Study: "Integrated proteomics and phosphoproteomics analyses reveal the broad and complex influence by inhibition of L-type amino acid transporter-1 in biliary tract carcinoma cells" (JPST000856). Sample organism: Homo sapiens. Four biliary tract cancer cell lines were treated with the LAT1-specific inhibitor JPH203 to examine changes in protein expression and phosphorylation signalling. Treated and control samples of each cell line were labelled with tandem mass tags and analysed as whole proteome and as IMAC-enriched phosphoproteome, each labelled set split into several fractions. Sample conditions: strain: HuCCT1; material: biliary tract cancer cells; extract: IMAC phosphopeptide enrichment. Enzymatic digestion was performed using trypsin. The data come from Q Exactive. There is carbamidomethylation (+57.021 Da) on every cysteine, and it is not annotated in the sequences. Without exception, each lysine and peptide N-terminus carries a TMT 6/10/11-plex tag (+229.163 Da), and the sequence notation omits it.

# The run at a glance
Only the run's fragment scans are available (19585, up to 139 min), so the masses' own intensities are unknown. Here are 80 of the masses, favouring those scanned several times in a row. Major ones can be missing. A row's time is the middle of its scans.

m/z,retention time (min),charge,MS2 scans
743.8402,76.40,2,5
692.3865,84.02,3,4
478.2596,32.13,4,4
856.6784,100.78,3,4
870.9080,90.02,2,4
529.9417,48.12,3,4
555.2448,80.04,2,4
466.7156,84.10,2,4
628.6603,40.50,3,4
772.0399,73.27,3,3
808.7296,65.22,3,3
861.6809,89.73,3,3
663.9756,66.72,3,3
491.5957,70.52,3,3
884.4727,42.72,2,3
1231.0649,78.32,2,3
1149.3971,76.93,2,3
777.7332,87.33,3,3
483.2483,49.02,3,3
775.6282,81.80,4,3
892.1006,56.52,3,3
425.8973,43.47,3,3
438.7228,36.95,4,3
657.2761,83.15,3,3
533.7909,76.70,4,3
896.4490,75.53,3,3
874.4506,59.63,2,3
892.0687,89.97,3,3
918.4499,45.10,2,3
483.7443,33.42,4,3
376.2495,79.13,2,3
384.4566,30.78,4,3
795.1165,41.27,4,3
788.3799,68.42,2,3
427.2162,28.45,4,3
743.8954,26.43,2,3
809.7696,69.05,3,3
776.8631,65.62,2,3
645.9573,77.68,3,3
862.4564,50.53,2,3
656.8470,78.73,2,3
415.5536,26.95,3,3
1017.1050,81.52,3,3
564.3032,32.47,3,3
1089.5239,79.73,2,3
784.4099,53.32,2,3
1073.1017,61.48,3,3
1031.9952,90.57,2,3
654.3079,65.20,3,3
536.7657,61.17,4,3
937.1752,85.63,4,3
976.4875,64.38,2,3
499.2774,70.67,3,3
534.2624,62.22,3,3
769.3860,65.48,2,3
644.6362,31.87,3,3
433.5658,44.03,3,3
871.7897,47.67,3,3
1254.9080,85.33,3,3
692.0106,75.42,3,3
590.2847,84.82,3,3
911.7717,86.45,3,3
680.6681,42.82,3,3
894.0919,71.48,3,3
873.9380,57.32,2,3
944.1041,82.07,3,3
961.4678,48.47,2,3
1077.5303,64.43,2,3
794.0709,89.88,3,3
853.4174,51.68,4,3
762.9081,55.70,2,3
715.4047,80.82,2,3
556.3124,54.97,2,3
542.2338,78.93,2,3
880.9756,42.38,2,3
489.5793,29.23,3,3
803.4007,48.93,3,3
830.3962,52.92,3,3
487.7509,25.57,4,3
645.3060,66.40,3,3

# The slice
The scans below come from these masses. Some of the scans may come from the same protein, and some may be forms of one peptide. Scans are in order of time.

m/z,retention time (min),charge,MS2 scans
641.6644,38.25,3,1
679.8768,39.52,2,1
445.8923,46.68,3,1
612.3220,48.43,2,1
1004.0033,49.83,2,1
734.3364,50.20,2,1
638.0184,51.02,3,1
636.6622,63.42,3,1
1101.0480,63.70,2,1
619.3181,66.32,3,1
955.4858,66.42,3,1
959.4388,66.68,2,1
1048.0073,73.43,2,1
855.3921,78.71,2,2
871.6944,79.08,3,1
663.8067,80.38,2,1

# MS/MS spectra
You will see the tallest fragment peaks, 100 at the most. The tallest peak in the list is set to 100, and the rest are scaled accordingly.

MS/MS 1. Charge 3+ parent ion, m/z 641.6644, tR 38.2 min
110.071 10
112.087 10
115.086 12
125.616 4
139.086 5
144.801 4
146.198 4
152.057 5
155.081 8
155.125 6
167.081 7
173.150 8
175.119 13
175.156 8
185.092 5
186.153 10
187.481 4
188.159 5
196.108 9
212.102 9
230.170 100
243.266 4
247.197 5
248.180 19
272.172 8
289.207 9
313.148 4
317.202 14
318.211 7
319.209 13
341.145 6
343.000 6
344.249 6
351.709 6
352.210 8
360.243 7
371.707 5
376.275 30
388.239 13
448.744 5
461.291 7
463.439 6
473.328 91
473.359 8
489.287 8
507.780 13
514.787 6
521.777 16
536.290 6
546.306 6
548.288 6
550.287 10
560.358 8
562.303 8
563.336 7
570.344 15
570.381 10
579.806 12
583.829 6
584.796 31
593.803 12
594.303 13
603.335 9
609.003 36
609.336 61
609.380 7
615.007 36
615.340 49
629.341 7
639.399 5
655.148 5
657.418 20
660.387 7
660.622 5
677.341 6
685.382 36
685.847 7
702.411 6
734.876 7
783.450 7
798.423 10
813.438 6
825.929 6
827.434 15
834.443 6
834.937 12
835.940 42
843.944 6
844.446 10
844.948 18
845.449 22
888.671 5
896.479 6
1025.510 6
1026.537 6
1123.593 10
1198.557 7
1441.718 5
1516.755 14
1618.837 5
Fragment annotation:
R-NH3 immonium: 112.087
internal-PGG: 212.102
whole tag: 230.170
y3-NH3(2+): 272.172
a1: 289.207
b1: 317.202
internal-PGGE: 341.145
b5(2+): 351.709
a2: 360.243
y1: 376.275
b2: 388.239
b8-NH3(2+): 448.744
a3: 461.291
y2: 473.328
b3: 489.287
b9(2+): 521.777
b4: 546.306
b10(2+): 550.287
y3: 560.358
y10-H3PO4(2+): 562.303
b11-H3PO4(2+): 584.796
parent-H3PO4(3+): 609.003
parent-H3PO4(3+) iso1: 609.336
y4-H2O: 639.399
y4: 657.418
b5-NH3: 685.382
b5: 702.411
y6-H3PO4: 783.450
b8-NH3: 896.479
y9-H3PO4: 1026.537
y10-H3PO4: 1123.593
Leading candidate: SATGRPGGEGS[Phospho]PSPK
P(correct): 98%
Source protein: Serine/threonine-protein kinase PAK 6 (PAK6, Q9NQU5)

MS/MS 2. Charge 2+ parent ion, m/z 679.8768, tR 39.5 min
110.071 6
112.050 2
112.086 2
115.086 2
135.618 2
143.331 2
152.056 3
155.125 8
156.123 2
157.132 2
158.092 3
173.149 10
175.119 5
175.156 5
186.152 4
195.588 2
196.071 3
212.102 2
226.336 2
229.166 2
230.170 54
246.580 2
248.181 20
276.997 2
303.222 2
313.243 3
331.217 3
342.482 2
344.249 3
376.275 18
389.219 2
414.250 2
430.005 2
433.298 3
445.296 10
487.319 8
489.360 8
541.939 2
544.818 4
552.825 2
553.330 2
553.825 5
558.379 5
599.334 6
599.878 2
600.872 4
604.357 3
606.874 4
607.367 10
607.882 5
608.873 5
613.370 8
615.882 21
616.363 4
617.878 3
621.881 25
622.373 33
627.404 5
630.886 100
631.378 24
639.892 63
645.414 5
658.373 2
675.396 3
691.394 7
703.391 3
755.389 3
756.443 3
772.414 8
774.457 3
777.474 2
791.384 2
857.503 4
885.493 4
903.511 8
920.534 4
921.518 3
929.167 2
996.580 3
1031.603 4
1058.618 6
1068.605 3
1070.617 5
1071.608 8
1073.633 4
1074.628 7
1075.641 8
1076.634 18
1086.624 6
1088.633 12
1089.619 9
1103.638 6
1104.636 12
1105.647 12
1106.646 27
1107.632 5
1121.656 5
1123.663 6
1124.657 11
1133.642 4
Fragment annotation:
R-NH3 immonium: 112.086
whole tag: 230.170
a1: 303.222
b1: 331.217
y1: 376.275
b2: 487.319
y2: 489.360
y3-H3PO4: 558.379
b3-NH3: 599.334
b3: 616.363
parent-H3PO4(2+): 630.886
y4-H3PO4: 645.414
a4: 675.396
b4: 703.391
b5-H3PO4: 772.414
y5-H3PO4: 774.457
b6-H3PO4: 885.493
Leading candidate: TRESS[Phospho]LK
P(correct): 98%
Source protein: Serine/threonine-protein kinase PAK 6 (PAK6, Q9NQU5)

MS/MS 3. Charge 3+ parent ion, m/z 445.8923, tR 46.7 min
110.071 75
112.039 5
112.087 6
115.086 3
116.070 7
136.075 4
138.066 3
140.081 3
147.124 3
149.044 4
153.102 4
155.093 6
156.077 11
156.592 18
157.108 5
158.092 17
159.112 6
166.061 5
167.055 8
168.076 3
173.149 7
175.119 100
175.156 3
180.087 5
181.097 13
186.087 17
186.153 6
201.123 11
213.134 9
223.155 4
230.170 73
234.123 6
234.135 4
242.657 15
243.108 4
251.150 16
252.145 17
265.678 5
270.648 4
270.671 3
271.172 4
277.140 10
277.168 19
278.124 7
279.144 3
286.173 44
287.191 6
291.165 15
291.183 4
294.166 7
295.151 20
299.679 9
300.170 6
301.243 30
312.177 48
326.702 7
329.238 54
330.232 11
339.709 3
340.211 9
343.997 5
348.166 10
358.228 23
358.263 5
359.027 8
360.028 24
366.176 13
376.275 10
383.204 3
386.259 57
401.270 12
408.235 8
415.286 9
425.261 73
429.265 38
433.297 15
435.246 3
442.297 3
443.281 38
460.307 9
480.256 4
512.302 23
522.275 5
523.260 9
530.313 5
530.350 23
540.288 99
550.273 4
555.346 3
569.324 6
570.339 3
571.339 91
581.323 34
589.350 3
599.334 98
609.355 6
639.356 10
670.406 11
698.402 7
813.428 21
Fragment annotation:
H immonium: 110.071
R-NH3 immonium: 112.087
y2(2+): 156.592
y1-H2O: 157.108
y1-NH3: 158.092
y1: 175.119
y3(2+): 213.134
internal-LH-CO: 223.155
whole tag: 230.170
internal-LH: 251.150
y4(2+): 270.648
y2-H2O: 294.166
y2-NH3: 295.151
a1: 301.243
y2: 312.177
b1: 329.238
a2: 358.263
internal-DLH: 366.176
b2: 386.259
y3-NH3: 408.235
a3: 415.286
y3: 425.261
b3: 443.281
b4-H2O: 512.302
y4-H2O: 522.275
y4-NH3: 523.260
b4: 530.313
y4: 540.288
b5-H3PO4: 599.334
y5: 639.356
b6-H3PO4: 698.402
b7-H3PO4: 813.428
Leading candidate: VGGSS[Phospho]VDLHR
P(correct): 95%
Next best: VGGS[Phospho]SVDLHR [5%]
Source protein: Catenin delta-1 (CTNND1, O60716)

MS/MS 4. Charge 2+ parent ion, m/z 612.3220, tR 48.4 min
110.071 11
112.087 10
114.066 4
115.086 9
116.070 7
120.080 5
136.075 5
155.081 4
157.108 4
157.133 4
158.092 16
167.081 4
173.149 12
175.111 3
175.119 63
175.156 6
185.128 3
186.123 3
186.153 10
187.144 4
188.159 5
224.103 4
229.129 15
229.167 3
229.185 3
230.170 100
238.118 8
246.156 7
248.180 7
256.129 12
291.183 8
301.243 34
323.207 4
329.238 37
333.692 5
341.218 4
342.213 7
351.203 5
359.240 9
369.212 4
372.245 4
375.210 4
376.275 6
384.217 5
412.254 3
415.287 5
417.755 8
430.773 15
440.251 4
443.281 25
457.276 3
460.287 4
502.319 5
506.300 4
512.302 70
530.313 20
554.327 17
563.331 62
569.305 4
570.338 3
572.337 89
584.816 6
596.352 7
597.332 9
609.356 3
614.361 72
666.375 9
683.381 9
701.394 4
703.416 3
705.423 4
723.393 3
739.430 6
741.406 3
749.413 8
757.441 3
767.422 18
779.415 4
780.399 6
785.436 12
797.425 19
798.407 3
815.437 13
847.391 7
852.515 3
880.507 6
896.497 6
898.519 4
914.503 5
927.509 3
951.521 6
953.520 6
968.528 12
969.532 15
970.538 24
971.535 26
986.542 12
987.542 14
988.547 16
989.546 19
Fragment annotation:
R-NH3 immonium: 112.087
internal-PG: 155.081
y1-H2O: 157.108
internal-LA-CO: 157.133
y1-NH3: 158.092
y1: 175.119
internal-LA: 185.128
y2-NH3: 229.129
whole tag: 230.170
internal-PGT-H2O: 238.118
y2: 246.156
internal-PGT: 256.129
a1: 301.243
b1: 329.238
y3-NH3: 342.213
y3: 359.240
internal-PGTL: 369.212
a2: 415.287
internal-PGTLA: 440.251
b2: 443.281
y4: 460.287
b3-H3PO4: 512.302
parent-H3PO4(2+): 563.331
y6-H2O: 596.352
y6-NH3: 597.332
b4-H3PO4: 609.356
y6: 614.361
b5-H3PO4: 666.375
y7-H3PO4: 683.381
b6-H3PO4: 767.422
y8-H3PO4: 797.425
b6-H2O: 847.391
b7-H3PO4: 880.507
Leading candidate: VNS[Phospho]PGTLAR
P(correct): 99%
Source protein: Smoothelin (SMTN, P53814)

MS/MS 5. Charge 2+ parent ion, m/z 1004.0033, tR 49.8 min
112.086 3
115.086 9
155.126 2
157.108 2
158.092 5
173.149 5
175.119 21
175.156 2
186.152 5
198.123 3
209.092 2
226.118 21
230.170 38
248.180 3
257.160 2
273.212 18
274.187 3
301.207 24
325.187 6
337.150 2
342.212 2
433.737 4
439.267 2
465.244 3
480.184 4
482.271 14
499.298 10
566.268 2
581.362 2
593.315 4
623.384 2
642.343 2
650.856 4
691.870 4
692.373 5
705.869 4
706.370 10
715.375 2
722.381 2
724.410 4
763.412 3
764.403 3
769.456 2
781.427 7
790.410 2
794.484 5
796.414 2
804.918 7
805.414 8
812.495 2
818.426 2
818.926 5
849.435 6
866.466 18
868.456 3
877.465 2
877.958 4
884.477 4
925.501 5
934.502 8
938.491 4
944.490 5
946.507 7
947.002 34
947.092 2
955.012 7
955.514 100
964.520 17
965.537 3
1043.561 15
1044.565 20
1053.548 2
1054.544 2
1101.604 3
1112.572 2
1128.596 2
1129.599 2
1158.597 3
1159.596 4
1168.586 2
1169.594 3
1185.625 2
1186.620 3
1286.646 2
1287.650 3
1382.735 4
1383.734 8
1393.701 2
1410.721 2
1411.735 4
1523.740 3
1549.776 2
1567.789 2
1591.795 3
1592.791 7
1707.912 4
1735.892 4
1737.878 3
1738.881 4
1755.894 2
Fragment annotation:
R-NH3 immonium: 112.086
y1-H2O: 157.108
y1-NH3: 158.092
y1: 175.119
whole tag: 230.170
y2-NH3: 257.160
a1: 273.212
y2: 274.187
b1: 301.207
internal-PQV: 325.187
y4-NH3: 482.271
y4: 499.298
b9-H3PO4(2+): 593.315
b4-H3PO4: 623.384
b11-H3PO4(2+): 705.869
y6: 724.410
y7-NH3: 764.403
y7: 781.427
y14-H3PO4(2+): 804.918
y14-H3PO4(2+) iso1: 805.414
b13-H3PO4(2+): 818.426
b6-H3PO4: 866.466
y8: 944.490
parent-H3PO4(2+): 955.012
b7-H3PO4: 965.537
y9: 1043.561
b8-H3PO4: 1128.596
y10: 1158.597
b9-H3PO4: 1185.625
b9-H3PO4 iso1: 1186.620
y11: 1286.646
b11-H3PO4: 1410.721
Leading candidate: APS[Phospho]RQDVYGPQPQVR
P(correct): 99%
Source protein: Catenin delta-1 (CTNND1, O60716)

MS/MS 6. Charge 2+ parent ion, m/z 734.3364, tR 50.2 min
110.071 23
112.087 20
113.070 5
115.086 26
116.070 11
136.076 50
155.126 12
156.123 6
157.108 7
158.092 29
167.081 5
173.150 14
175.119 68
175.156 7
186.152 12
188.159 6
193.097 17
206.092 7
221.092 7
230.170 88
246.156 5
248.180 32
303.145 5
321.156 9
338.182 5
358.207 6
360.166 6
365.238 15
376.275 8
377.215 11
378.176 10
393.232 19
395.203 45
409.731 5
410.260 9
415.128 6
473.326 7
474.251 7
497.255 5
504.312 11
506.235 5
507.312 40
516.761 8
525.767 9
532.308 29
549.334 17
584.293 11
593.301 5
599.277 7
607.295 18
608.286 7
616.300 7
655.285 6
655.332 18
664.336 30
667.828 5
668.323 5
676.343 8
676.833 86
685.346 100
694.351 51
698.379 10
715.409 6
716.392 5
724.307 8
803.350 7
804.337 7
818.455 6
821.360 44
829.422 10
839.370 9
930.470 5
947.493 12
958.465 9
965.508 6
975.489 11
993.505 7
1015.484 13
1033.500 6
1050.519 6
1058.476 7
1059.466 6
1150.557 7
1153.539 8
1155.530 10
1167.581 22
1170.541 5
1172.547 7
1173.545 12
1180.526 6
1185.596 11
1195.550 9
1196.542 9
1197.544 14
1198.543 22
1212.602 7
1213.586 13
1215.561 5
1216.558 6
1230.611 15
Fragment annotation:
R-NH3 immonium: 112.087
Y immonium: 136.076
y1-H2O: 157.108
y1-NH3: 158.092
y1: 175.119
whole tag: 230.170
y2-NH3: 321.156
y2: 338.182
b4-H3PO4(2+): 358.207
a1: 365.238
y3-NH3: 378.176
b1: 393.232
y3: 395.203
y4-H2O: 506.235
b7-H3PO4(2+): 516.761
b2-NH3: 532.308
b2: 549.334
y5: 655.285
parent-H3PO4(2+): 685.346
b4-H3PO4: 715.409
y6-H3PO4: 724.307
y7-H3PO4: 821.360
b6-H3PO4: 975.489
Leading candidate: YRPS[Phospho]MEGYR
P(correct): 99%
Source protein: Catenin delta-1 (CTNND1, O60716)

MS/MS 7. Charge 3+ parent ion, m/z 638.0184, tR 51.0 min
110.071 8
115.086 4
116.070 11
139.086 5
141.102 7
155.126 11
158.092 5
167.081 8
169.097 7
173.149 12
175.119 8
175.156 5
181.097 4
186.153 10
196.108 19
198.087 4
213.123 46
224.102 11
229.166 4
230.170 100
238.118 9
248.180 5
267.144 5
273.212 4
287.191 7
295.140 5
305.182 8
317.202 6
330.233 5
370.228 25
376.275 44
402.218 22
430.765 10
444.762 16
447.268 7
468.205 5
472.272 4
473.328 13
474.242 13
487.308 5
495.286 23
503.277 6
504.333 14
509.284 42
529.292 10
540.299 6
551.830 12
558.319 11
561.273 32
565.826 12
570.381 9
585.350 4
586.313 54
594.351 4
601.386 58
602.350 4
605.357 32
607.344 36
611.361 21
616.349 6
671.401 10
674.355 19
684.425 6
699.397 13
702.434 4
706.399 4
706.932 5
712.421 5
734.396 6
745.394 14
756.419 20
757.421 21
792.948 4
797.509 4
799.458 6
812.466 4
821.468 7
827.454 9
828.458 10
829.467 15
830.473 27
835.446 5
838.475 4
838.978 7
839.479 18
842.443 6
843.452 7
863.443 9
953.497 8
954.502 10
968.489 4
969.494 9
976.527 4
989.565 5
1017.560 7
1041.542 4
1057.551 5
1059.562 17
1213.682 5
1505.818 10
Fragment annotation:
whole tag: 230.170
b1: 287.191
y1: 376.275
b2: 402.218
b4(2+): 444.762
y2-NH3: 487.308
y2: 504.333
b5(2+): 509.284
b6(2+): 565.826
y3: 601.386
parent-H3PO4(3+): 605.357
b7-H3PO4(2+): 607.344
internal-KEE: 616.349
y4-H3PO4: 684.425
y8-H3PO4(2+): 706.932
y5-H3PO4: 797.509
a5: 989.565
b5: 1017.560
b7-H3PO4: 1213.682
Leading candidate: GDKEELT[Phospho]PQK
P(correct): 99%
Source protein: Interleukin-32 (IL32, P24001)

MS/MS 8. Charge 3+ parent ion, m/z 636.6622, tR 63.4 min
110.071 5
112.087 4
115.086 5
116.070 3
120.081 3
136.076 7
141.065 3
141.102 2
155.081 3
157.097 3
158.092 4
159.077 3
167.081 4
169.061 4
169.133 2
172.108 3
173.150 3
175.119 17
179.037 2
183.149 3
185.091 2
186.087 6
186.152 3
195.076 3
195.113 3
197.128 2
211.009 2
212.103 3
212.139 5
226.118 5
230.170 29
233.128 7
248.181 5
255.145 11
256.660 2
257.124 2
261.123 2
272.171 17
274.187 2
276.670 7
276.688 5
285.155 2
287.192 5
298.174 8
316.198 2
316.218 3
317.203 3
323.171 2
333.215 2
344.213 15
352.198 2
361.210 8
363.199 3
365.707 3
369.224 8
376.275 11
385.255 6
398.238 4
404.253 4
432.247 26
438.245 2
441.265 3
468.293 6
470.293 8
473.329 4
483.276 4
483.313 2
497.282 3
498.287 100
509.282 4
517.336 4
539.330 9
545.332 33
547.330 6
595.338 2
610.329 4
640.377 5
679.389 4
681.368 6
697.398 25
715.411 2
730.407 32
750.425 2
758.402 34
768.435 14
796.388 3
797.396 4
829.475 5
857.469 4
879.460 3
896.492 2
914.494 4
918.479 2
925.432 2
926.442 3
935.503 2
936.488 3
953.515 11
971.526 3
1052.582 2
Fragment annotation:
R-NH3 immonium: 112.087
Y immonium: 136.076
internal-GT-H2O: 141.065
internal-GP: 155.081
internal-VG: 157.097
y1-NH3: 158.092
internal-GT: 159.077
y1: 175.119
internal-GQ: 186.087
internal-GPG: 212.103
whole tag: 230.170
internal-PY-CO: 233.128
y2-NH3: 255.145
internal-GQA: 257.124
internal-PY: 261.123
y2: 272.171
internal-VGQ: 285.155
b1: 287.192
a2: 316.218
b2: 344.213
y3: 385.255
b3: 441.265
y4-H3PO4: 468.293
a4: 470.293
b4: 498.287
y5-H3PO4: 539.330
b5: 595.338
y6-H3PO4: 640.377
y7-H3PO4: 697.398
a6: 730.407
b6: 758.402
y8-H3PO4: 768.435
a7: 829.475
b7: 857.469
b8: 914.494
y10-H3PO4: 953.515
y11-H3PO4: 1052.582
Leading candidate: GGPGPYVGQAGTAT[Phospho]LPR
P(correct): 95%
Source protein: Catenin delta-1 (CTNND1, O60716)

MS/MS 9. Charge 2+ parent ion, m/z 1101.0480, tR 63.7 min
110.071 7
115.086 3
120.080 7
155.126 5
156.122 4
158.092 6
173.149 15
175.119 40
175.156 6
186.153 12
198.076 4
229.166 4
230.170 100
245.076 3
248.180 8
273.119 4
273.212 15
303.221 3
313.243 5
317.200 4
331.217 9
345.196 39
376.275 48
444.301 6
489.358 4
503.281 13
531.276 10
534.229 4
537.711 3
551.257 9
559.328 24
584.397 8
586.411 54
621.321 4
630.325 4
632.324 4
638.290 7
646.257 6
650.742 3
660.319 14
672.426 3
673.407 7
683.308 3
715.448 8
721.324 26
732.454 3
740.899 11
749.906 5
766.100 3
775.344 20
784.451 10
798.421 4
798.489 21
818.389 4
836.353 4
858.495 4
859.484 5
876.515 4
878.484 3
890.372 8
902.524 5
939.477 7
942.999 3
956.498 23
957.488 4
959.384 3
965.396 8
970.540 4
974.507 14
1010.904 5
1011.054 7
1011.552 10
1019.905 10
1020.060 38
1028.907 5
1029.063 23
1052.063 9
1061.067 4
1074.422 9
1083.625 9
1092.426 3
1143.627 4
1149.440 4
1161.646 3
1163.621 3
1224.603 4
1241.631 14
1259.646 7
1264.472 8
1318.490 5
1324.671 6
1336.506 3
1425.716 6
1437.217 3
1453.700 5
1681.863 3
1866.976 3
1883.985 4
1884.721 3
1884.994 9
Fragment annotation:
whole tag: 230.170
a1: 303.221
b1: 331.217
y1: 376.275
b2: 444.301
y2: 489.358
b3: 559.328
y3: 586.411
b10-H3PO4(2+): 621.321
y4: 715.448
b5-H3PO4: 784.451
y5-CH4SO: 798.489
b7-H3PO4: 956.498
y7-CH4SO: 970.540
parent-H3PO4(2+): 1052.063
y8-CH4SO: 1083.625
b10-H3PO4: 1241.631
Leading candidate: TLDRS[Phospho]GDLGDM[Oxidation]EPLK
P(correct): 99%
Source protein: Catenin delta-1 (CTNND1, O60716)

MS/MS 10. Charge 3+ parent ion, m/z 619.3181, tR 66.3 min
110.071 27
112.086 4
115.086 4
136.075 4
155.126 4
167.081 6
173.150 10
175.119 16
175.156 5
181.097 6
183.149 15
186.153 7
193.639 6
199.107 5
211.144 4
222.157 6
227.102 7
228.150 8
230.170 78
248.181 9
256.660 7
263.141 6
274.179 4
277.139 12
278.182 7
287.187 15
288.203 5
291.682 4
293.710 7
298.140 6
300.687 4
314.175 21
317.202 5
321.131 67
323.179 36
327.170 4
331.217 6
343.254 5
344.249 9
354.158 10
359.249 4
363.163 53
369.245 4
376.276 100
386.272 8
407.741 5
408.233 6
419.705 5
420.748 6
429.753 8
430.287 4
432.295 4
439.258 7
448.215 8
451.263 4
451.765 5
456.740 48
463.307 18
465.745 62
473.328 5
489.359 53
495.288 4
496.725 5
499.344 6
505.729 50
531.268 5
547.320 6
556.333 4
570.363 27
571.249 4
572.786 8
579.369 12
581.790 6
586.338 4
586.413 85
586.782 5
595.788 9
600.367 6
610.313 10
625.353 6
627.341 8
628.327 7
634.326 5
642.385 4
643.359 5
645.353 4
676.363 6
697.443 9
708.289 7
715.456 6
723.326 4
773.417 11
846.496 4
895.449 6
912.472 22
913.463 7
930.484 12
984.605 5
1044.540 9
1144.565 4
Against scan 9, the neutral mass is about 345.15 Da lighter. Recurring here: that scan's y1, y2, y3 and y4.
Fragment annotation:
R-NH3 immonium: 112.086
internal-PL-CO: 183.149
b1(2+): 193.639
internal-EP-CO: 199.107
internal-PL: 211.144
internal-EP: 227.102
b2-H3PO4(2+): 228.150
whole tag: 230.170
b3-H3PO4(2+): 256.660
b2(2+): 277.139
y3(2+): 293.710
b4-H3PO4(2+): 314.175
b4-H2O(2+): 354.158
y1-NH3: 359.249
b4(2+): 363.163
y1: 376.276
b1: 386.272
b5(2+): 419.705
b6(2+): 448.215
b7-H3PO4(2+): 456.740
y2: 489.359
b7-H2O(2+): 496.725
b7(2+): 505.729
b8(2+): 571.249
y3: 586.413
b9-H3PO4(2+): 586.782
b4-H3PO4: 627.341
y4-H2O: 697.443
b4-NH3: 708.289
y4: 715.456
y5: 846.496
b7-H3PO4: 912.472
Leading candidate: RS[Phospho]GDLGDMEPLK
P(correct): 99%
Source protein: Catenin delta-1 (CTNND1, O60716)

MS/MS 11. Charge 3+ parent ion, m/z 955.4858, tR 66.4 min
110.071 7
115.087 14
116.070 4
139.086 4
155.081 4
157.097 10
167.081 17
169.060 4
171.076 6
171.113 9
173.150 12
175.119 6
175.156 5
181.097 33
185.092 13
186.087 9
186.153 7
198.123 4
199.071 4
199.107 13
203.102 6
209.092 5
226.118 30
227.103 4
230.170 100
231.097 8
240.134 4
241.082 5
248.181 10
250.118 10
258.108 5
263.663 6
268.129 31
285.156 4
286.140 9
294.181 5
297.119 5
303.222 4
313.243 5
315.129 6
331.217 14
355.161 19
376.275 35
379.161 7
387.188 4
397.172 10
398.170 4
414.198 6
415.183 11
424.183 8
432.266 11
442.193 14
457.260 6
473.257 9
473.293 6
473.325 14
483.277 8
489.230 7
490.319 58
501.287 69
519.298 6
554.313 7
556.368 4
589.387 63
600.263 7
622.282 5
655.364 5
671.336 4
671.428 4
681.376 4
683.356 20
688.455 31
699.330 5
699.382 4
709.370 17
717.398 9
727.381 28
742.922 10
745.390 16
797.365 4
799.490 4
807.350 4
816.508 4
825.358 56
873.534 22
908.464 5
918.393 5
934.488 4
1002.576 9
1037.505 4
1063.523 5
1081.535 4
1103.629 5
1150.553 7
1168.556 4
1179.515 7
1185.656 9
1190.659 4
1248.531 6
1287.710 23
Fragment annotation:
whole tag: 230.170
internal-SPT-H2O: 268.129
internal-GQV: 285.156
internal-SPT: 286.140
internal-EGQ-H2O: 297.119
a1: 303.222
internal-EGQ: 315.129
b1: 331.217
internal-EPQ: 355.161
y1: 376.275
internal-EGQV: 414.198
internal-ESPT: 415.183
b2: 432.266
internal-PQES: 442.193
y2-NH3: 473.293
y2: 490.319
b3-H3PO4: 501.287
y3: 589.387
internal-PSTEGQ: 600.263
y4-NH3: 671.428
y4: 688.455
b5-H3PO4: 727.381
a5: 797.365
y5-NH3: 799.490
b5-H2O: 807.350
y5: 816.508
b5: 825.358
y6: 873.534
y7: 1002.576
b8-H3PO4: 1081.535
y8: 1103.629
b8: 1179.515
y9: 1190.659
b9-H2O: 1248.531
y10: 1287.710
Leading candidate: TTS[Phospho]PEPQESPTLPSTEGQVVNK
P(correct): 98%
Source protein: Smoothelin (SMTN, P53814)

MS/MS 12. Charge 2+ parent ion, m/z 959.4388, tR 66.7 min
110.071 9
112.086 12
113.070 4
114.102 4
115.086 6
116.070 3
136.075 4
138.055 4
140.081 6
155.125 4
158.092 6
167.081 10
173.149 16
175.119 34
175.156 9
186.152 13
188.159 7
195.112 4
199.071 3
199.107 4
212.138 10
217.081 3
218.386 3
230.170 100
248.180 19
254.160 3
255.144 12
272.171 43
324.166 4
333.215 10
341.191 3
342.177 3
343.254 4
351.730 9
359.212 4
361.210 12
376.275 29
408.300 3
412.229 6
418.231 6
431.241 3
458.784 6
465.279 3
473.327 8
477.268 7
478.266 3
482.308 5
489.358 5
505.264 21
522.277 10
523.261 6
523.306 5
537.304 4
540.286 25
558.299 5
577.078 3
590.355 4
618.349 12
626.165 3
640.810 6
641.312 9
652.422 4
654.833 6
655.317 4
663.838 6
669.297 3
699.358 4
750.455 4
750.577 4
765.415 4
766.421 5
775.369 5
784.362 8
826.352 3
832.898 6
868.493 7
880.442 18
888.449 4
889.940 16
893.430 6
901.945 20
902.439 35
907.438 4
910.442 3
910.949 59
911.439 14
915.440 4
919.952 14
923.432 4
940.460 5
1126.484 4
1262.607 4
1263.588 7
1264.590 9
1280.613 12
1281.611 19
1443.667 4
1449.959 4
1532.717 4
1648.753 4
Fragment annotation:
R-NH3 immonium: 112.086
y1-NH3: 158.092
y1: 175.119
whole tag: 230.170
y2-H2O: 254.160
y2-NH3: 255.144
y2: 272.171
a1: 333.215
y3-H3PO4: 341.191
b1: 361.210
y4-H3PO4: 412.229
b2: 418.231
a3: 477.268
b3: 505.264
y5-H3PO4: 540.286
a4: 590.355
b4: 618.349
b9(2+): 640.810
b9(2+) iso1: 641.312
y6-H3PO4: 655.317
b5: 765.415
y7-H3PO4: 784.362
b6: 880.442
parent-H3PO4(2+): 910.442
y8-H3PO4: 940.460
b9-H2O: 1262.607
b9-NH3: 1263.588
b9-NH3 iso1: 1264.590
b9: 1280.613
b9 iso1: 1281.611
Leading candidate: MGSIFDREDQAS[Phospho]PR
P(correct): 99%
Source protein: Smoothelin (SMTN, P53814)

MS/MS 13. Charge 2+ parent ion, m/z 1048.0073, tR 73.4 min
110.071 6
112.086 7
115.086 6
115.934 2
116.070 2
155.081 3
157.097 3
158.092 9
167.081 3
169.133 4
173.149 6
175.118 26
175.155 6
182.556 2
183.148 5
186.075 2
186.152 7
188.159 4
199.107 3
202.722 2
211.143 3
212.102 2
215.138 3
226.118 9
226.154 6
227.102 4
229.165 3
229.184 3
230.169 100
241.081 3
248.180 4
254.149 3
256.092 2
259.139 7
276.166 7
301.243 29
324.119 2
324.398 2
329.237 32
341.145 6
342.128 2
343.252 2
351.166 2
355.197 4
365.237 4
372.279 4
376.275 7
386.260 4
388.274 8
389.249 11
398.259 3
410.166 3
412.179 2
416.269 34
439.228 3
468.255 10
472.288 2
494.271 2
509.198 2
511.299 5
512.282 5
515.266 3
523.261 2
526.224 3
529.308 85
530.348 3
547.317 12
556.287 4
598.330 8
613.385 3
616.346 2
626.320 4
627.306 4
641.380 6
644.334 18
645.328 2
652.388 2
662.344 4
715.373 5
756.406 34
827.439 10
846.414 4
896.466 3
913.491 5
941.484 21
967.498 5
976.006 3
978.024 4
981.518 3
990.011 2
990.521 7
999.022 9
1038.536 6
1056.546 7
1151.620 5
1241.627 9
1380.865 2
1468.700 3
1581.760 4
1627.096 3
Fragment annotation:
R-NH3 immonium: 112.086
y1-NH3: 158.092
y1: 175.118
internal-PL-CO: 183.148
internal-PL: 211.143
internal-NP: 212.102
internal-LT: 215.138
internal-PQ: 226.118
whole tag: 230.169
y2-NH3: 259.139
y2: 276.166
a1: 301.243
b1: 329.237
internal-PQD: 341.145
a2: 388.274
y3: 389.249
b2-H2O: 398.259
internal-PQDA: 412.179
b2: 416.269
y4-H3PO4: 472.288
internal-PQDAN: 526.224
y5-H3PO4: 529.308
a4: 613.385
b4: 641.380
y6-H3PO4: 644.334
y7-H3PO4: 715.373
b5: 756.406
b6: 827.439
y8-H3PO4: 846.414
a7: 913.491
b7: 941.484
parent-H3PO4(2+): 999.022
b8: 1038.536
y10-H3PO4: 1056.546
b9: 1151.620
y12-H3PO4: 1241.627
y15-H3PO4: 1581.760
Leading candidate: VSPQDANPLMAN[Deamidated]GT[Phospho]LTR
P(correct): 90%
Source protein: Catenin delta-1 (CTNND1, O60716)

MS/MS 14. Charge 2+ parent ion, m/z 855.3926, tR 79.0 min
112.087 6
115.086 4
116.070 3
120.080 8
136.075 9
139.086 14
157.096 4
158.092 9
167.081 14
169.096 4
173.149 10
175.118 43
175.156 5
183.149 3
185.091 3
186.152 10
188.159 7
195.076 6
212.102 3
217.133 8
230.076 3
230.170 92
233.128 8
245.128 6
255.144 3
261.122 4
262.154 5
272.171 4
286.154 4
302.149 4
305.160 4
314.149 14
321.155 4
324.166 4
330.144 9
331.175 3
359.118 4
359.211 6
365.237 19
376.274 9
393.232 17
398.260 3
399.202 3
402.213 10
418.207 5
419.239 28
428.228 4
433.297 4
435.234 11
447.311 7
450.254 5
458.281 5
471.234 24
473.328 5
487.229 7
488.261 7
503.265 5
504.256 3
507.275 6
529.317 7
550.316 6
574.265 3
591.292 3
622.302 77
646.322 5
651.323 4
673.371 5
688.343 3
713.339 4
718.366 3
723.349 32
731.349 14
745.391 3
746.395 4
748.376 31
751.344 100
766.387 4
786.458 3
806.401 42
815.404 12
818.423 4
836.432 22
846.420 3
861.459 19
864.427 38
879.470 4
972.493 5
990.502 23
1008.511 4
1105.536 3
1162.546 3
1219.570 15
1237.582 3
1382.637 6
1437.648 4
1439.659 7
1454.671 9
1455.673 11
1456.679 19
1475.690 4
Fragment annotation:
R-NH3 immonium: 112.087
F immonium: 120.080
Y immonium: 136.075
y1-NH3: 158.092
y1: 175.118
internal-PF-CO: 217.133
internal-GGD: 230.076
whole tag: 230.170
internal-PY-CO: 233.128
internal-PF: 245.128
internal-PY: 261.122
y2-NH3: 305.160
internal-GGDE: 359.118
a1: 365.237
b1: 393.232
y3-NH3: 402.213
y3: 419.239
b2: 450.254
y4-H3PO4: 488.261
b3: 507.275
b4: 622.302
y5-H3PO4: 651.323
a5: 723.349
y6-H3PO4: 748.376
b5: 751.344
parent-H3PO4(2+): 806.401
a6: 836.432
b6-H2O: 846.420
y7-H3PO4: 861.459
b6: 864.427
y8-H3PO4: 990.502
y9-H3PO4: 1105.536
y10-H3PO4: 1162.546
y11-H3PO4: 1219.570
Leading candidate: YGGDEIPYS[Phospho]PFR
P(correct): 60%
Next best: YGGDEIPFS[Phospho]PYR [40%]
Source protein: Filamin-C (FLNC, Q14315), if the peptide is right

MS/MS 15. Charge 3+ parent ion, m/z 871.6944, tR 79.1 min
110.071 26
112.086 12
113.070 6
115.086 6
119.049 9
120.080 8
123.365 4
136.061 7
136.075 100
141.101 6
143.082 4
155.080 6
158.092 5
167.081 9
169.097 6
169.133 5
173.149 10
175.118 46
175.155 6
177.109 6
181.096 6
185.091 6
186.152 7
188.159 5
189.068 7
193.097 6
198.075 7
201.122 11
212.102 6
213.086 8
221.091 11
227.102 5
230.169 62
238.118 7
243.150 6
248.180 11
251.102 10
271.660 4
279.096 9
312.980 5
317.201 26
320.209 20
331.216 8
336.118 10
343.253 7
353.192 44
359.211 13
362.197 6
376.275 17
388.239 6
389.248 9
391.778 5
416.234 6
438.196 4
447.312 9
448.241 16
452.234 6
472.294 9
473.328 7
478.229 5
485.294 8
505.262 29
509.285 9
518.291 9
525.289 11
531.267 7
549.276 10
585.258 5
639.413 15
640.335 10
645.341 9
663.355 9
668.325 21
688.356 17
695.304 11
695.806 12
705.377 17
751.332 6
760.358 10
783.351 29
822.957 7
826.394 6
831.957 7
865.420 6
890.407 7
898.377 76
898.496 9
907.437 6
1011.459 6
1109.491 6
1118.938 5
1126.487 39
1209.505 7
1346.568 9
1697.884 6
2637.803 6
Fragment annotation:
R-NH3 immonium: 112.086
Y immonium: 136.075
y1-NH3: 158.092
y1: 175.118
internal-MG: 189.068
internal-GY-CO: 193.097
internal-GY: 221.091
whole tag: 230.169
y4-H3PO4(2+): 243.150
internal-YD-CO: 251.102
y5-H3PO4(2+): 271.660
internal-YD: 279.096
b1: 317.201
y2: 331.216
internal-GYD: 336.118
y6-H3PO4(2+): 353.192
b2: 448.241
y4-H3PO4: 485.294
b3: 505.262
y10-H3PO4(2+): 585.258
b4: 668.325
y12-H3PO4(2+): 695.304
y12-H3PO4(2+) iso1: 695.806
y6-H3PO4: 705.377
b5: 783.351
b6: 898.377
y8-H3PO4: 907.437
b7: 1011.459
b8: 1126.487
b10: 1346.568
Leading candidate: SMGYDDLDYGMMSDYGT[Phospho]ARR
P(correct): 99%
Source protein: Catenin delta-1 (CTNND1, O60716)

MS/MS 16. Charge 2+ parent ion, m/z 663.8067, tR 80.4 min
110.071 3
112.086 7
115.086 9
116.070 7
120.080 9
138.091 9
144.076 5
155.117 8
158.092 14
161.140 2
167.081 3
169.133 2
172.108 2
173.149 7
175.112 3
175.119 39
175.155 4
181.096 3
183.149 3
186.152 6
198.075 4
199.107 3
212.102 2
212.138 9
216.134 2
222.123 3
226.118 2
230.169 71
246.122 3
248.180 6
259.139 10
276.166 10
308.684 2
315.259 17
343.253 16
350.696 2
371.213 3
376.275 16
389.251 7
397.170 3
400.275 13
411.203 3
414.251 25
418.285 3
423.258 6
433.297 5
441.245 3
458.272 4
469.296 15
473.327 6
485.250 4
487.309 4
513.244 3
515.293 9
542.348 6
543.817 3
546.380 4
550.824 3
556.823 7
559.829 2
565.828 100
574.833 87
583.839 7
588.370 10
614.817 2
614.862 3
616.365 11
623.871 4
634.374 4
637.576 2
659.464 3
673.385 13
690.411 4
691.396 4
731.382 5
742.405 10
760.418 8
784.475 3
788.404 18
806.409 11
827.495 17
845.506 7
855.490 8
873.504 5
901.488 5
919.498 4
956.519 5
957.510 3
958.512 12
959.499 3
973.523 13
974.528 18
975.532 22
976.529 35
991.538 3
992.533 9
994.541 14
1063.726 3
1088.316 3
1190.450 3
Fragment annotation:
R-NH3 immonium: 112.086
F immonium: 120.080
y1-NH3: 158.092
y1: 175.119
whole tag: 230.169
y2-NH3: 259.139
y2: 276.166
a1: 315.259
b1: 343.253
y3: 389.251
b2: 400.275
y4-H3PO4: 458.272
b3-H3PO4: 469.296
y5-H3PO4: 515.293
parent-H3PO4(2+): 614.817
b4-H3PO4: 616.365
b5-H3PO4: 673.385
Leading candidate: LGS[Phospho]FGS[Phospho]ITR
P(correct): 95%
Source protein: Filamin-C (FLNC, Q14315)

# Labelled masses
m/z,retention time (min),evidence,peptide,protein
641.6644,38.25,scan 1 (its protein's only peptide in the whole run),SATGRPGGEGS[Phospho]PSPK,PAK6 (rests on one peptide)
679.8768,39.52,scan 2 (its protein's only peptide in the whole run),TRESS[Phospho]LK,PAK6 (rests on one peptide)
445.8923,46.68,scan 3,VGGSS[Phospho]VDLHR (site uncertain),CTNND1
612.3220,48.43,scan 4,VNS[Phospho]PGTLAR,SMTN
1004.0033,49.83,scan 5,APS[Phospho]RQDVYGPQPQVR,CTNND1
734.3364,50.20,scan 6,YRPS[Phospho]MEGYR,CTNND1
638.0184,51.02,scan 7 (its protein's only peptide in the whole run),GDKEELT[Phospho]PQK,IL32 (rests on one peptide)
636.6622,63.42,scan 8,GGPGPYVGQAGTAT[Phospho]LPR,CTNND1
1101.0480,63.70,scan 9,TLDRS[Phospho]GDLGDM[Oxidation]EPLK,CTNND1
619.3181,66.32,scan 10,RS[Phospho]GDLGDMEPLK,CTNND1
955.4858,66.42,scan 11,TTS[Phospho]PEPQESPTLPSTEGQVVNK,SMTN
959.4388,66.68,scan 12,MGSIFDREDQAS[Phospho]PR,SMTN
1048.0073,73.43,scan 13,VSPQDANPLMAN[Deamidated]GT[Phospho]LTR,CTNND1
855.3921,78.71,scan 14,YGGDEIPYS[Phospho]PFR (uncertain),"FLNC, if the peptide is right"
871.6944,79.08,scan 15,SMGYDDLDYGMMSDYGT[Phospho]ARR,CTNND1
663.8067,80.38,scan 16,LGS[Phospho]FGS[Phospho]ITR,FLNC

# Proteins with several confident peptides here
- Scans 1 and 2: 2 peptides of Serine/threonine-protein kinase PAK 6 (PAK6, Q9NQU5). These scans cover residues 236-257 of its 681 residues.
- Scans 3, 5, 6, 8, 9, 10, 13 and 15: 8 peptides of Catenin delta-1 (CTNND1, O60716). These scans cover residues 46-62, 188-204, 241-274, 288-307 and 916-930 of its 968 residues.
- Scans 4, 11 and 12: 3 peptides of Smoothelin (SMTN, P53814). These scans cover residues 243-264, 512-520 and 718-731 of its 917 residues.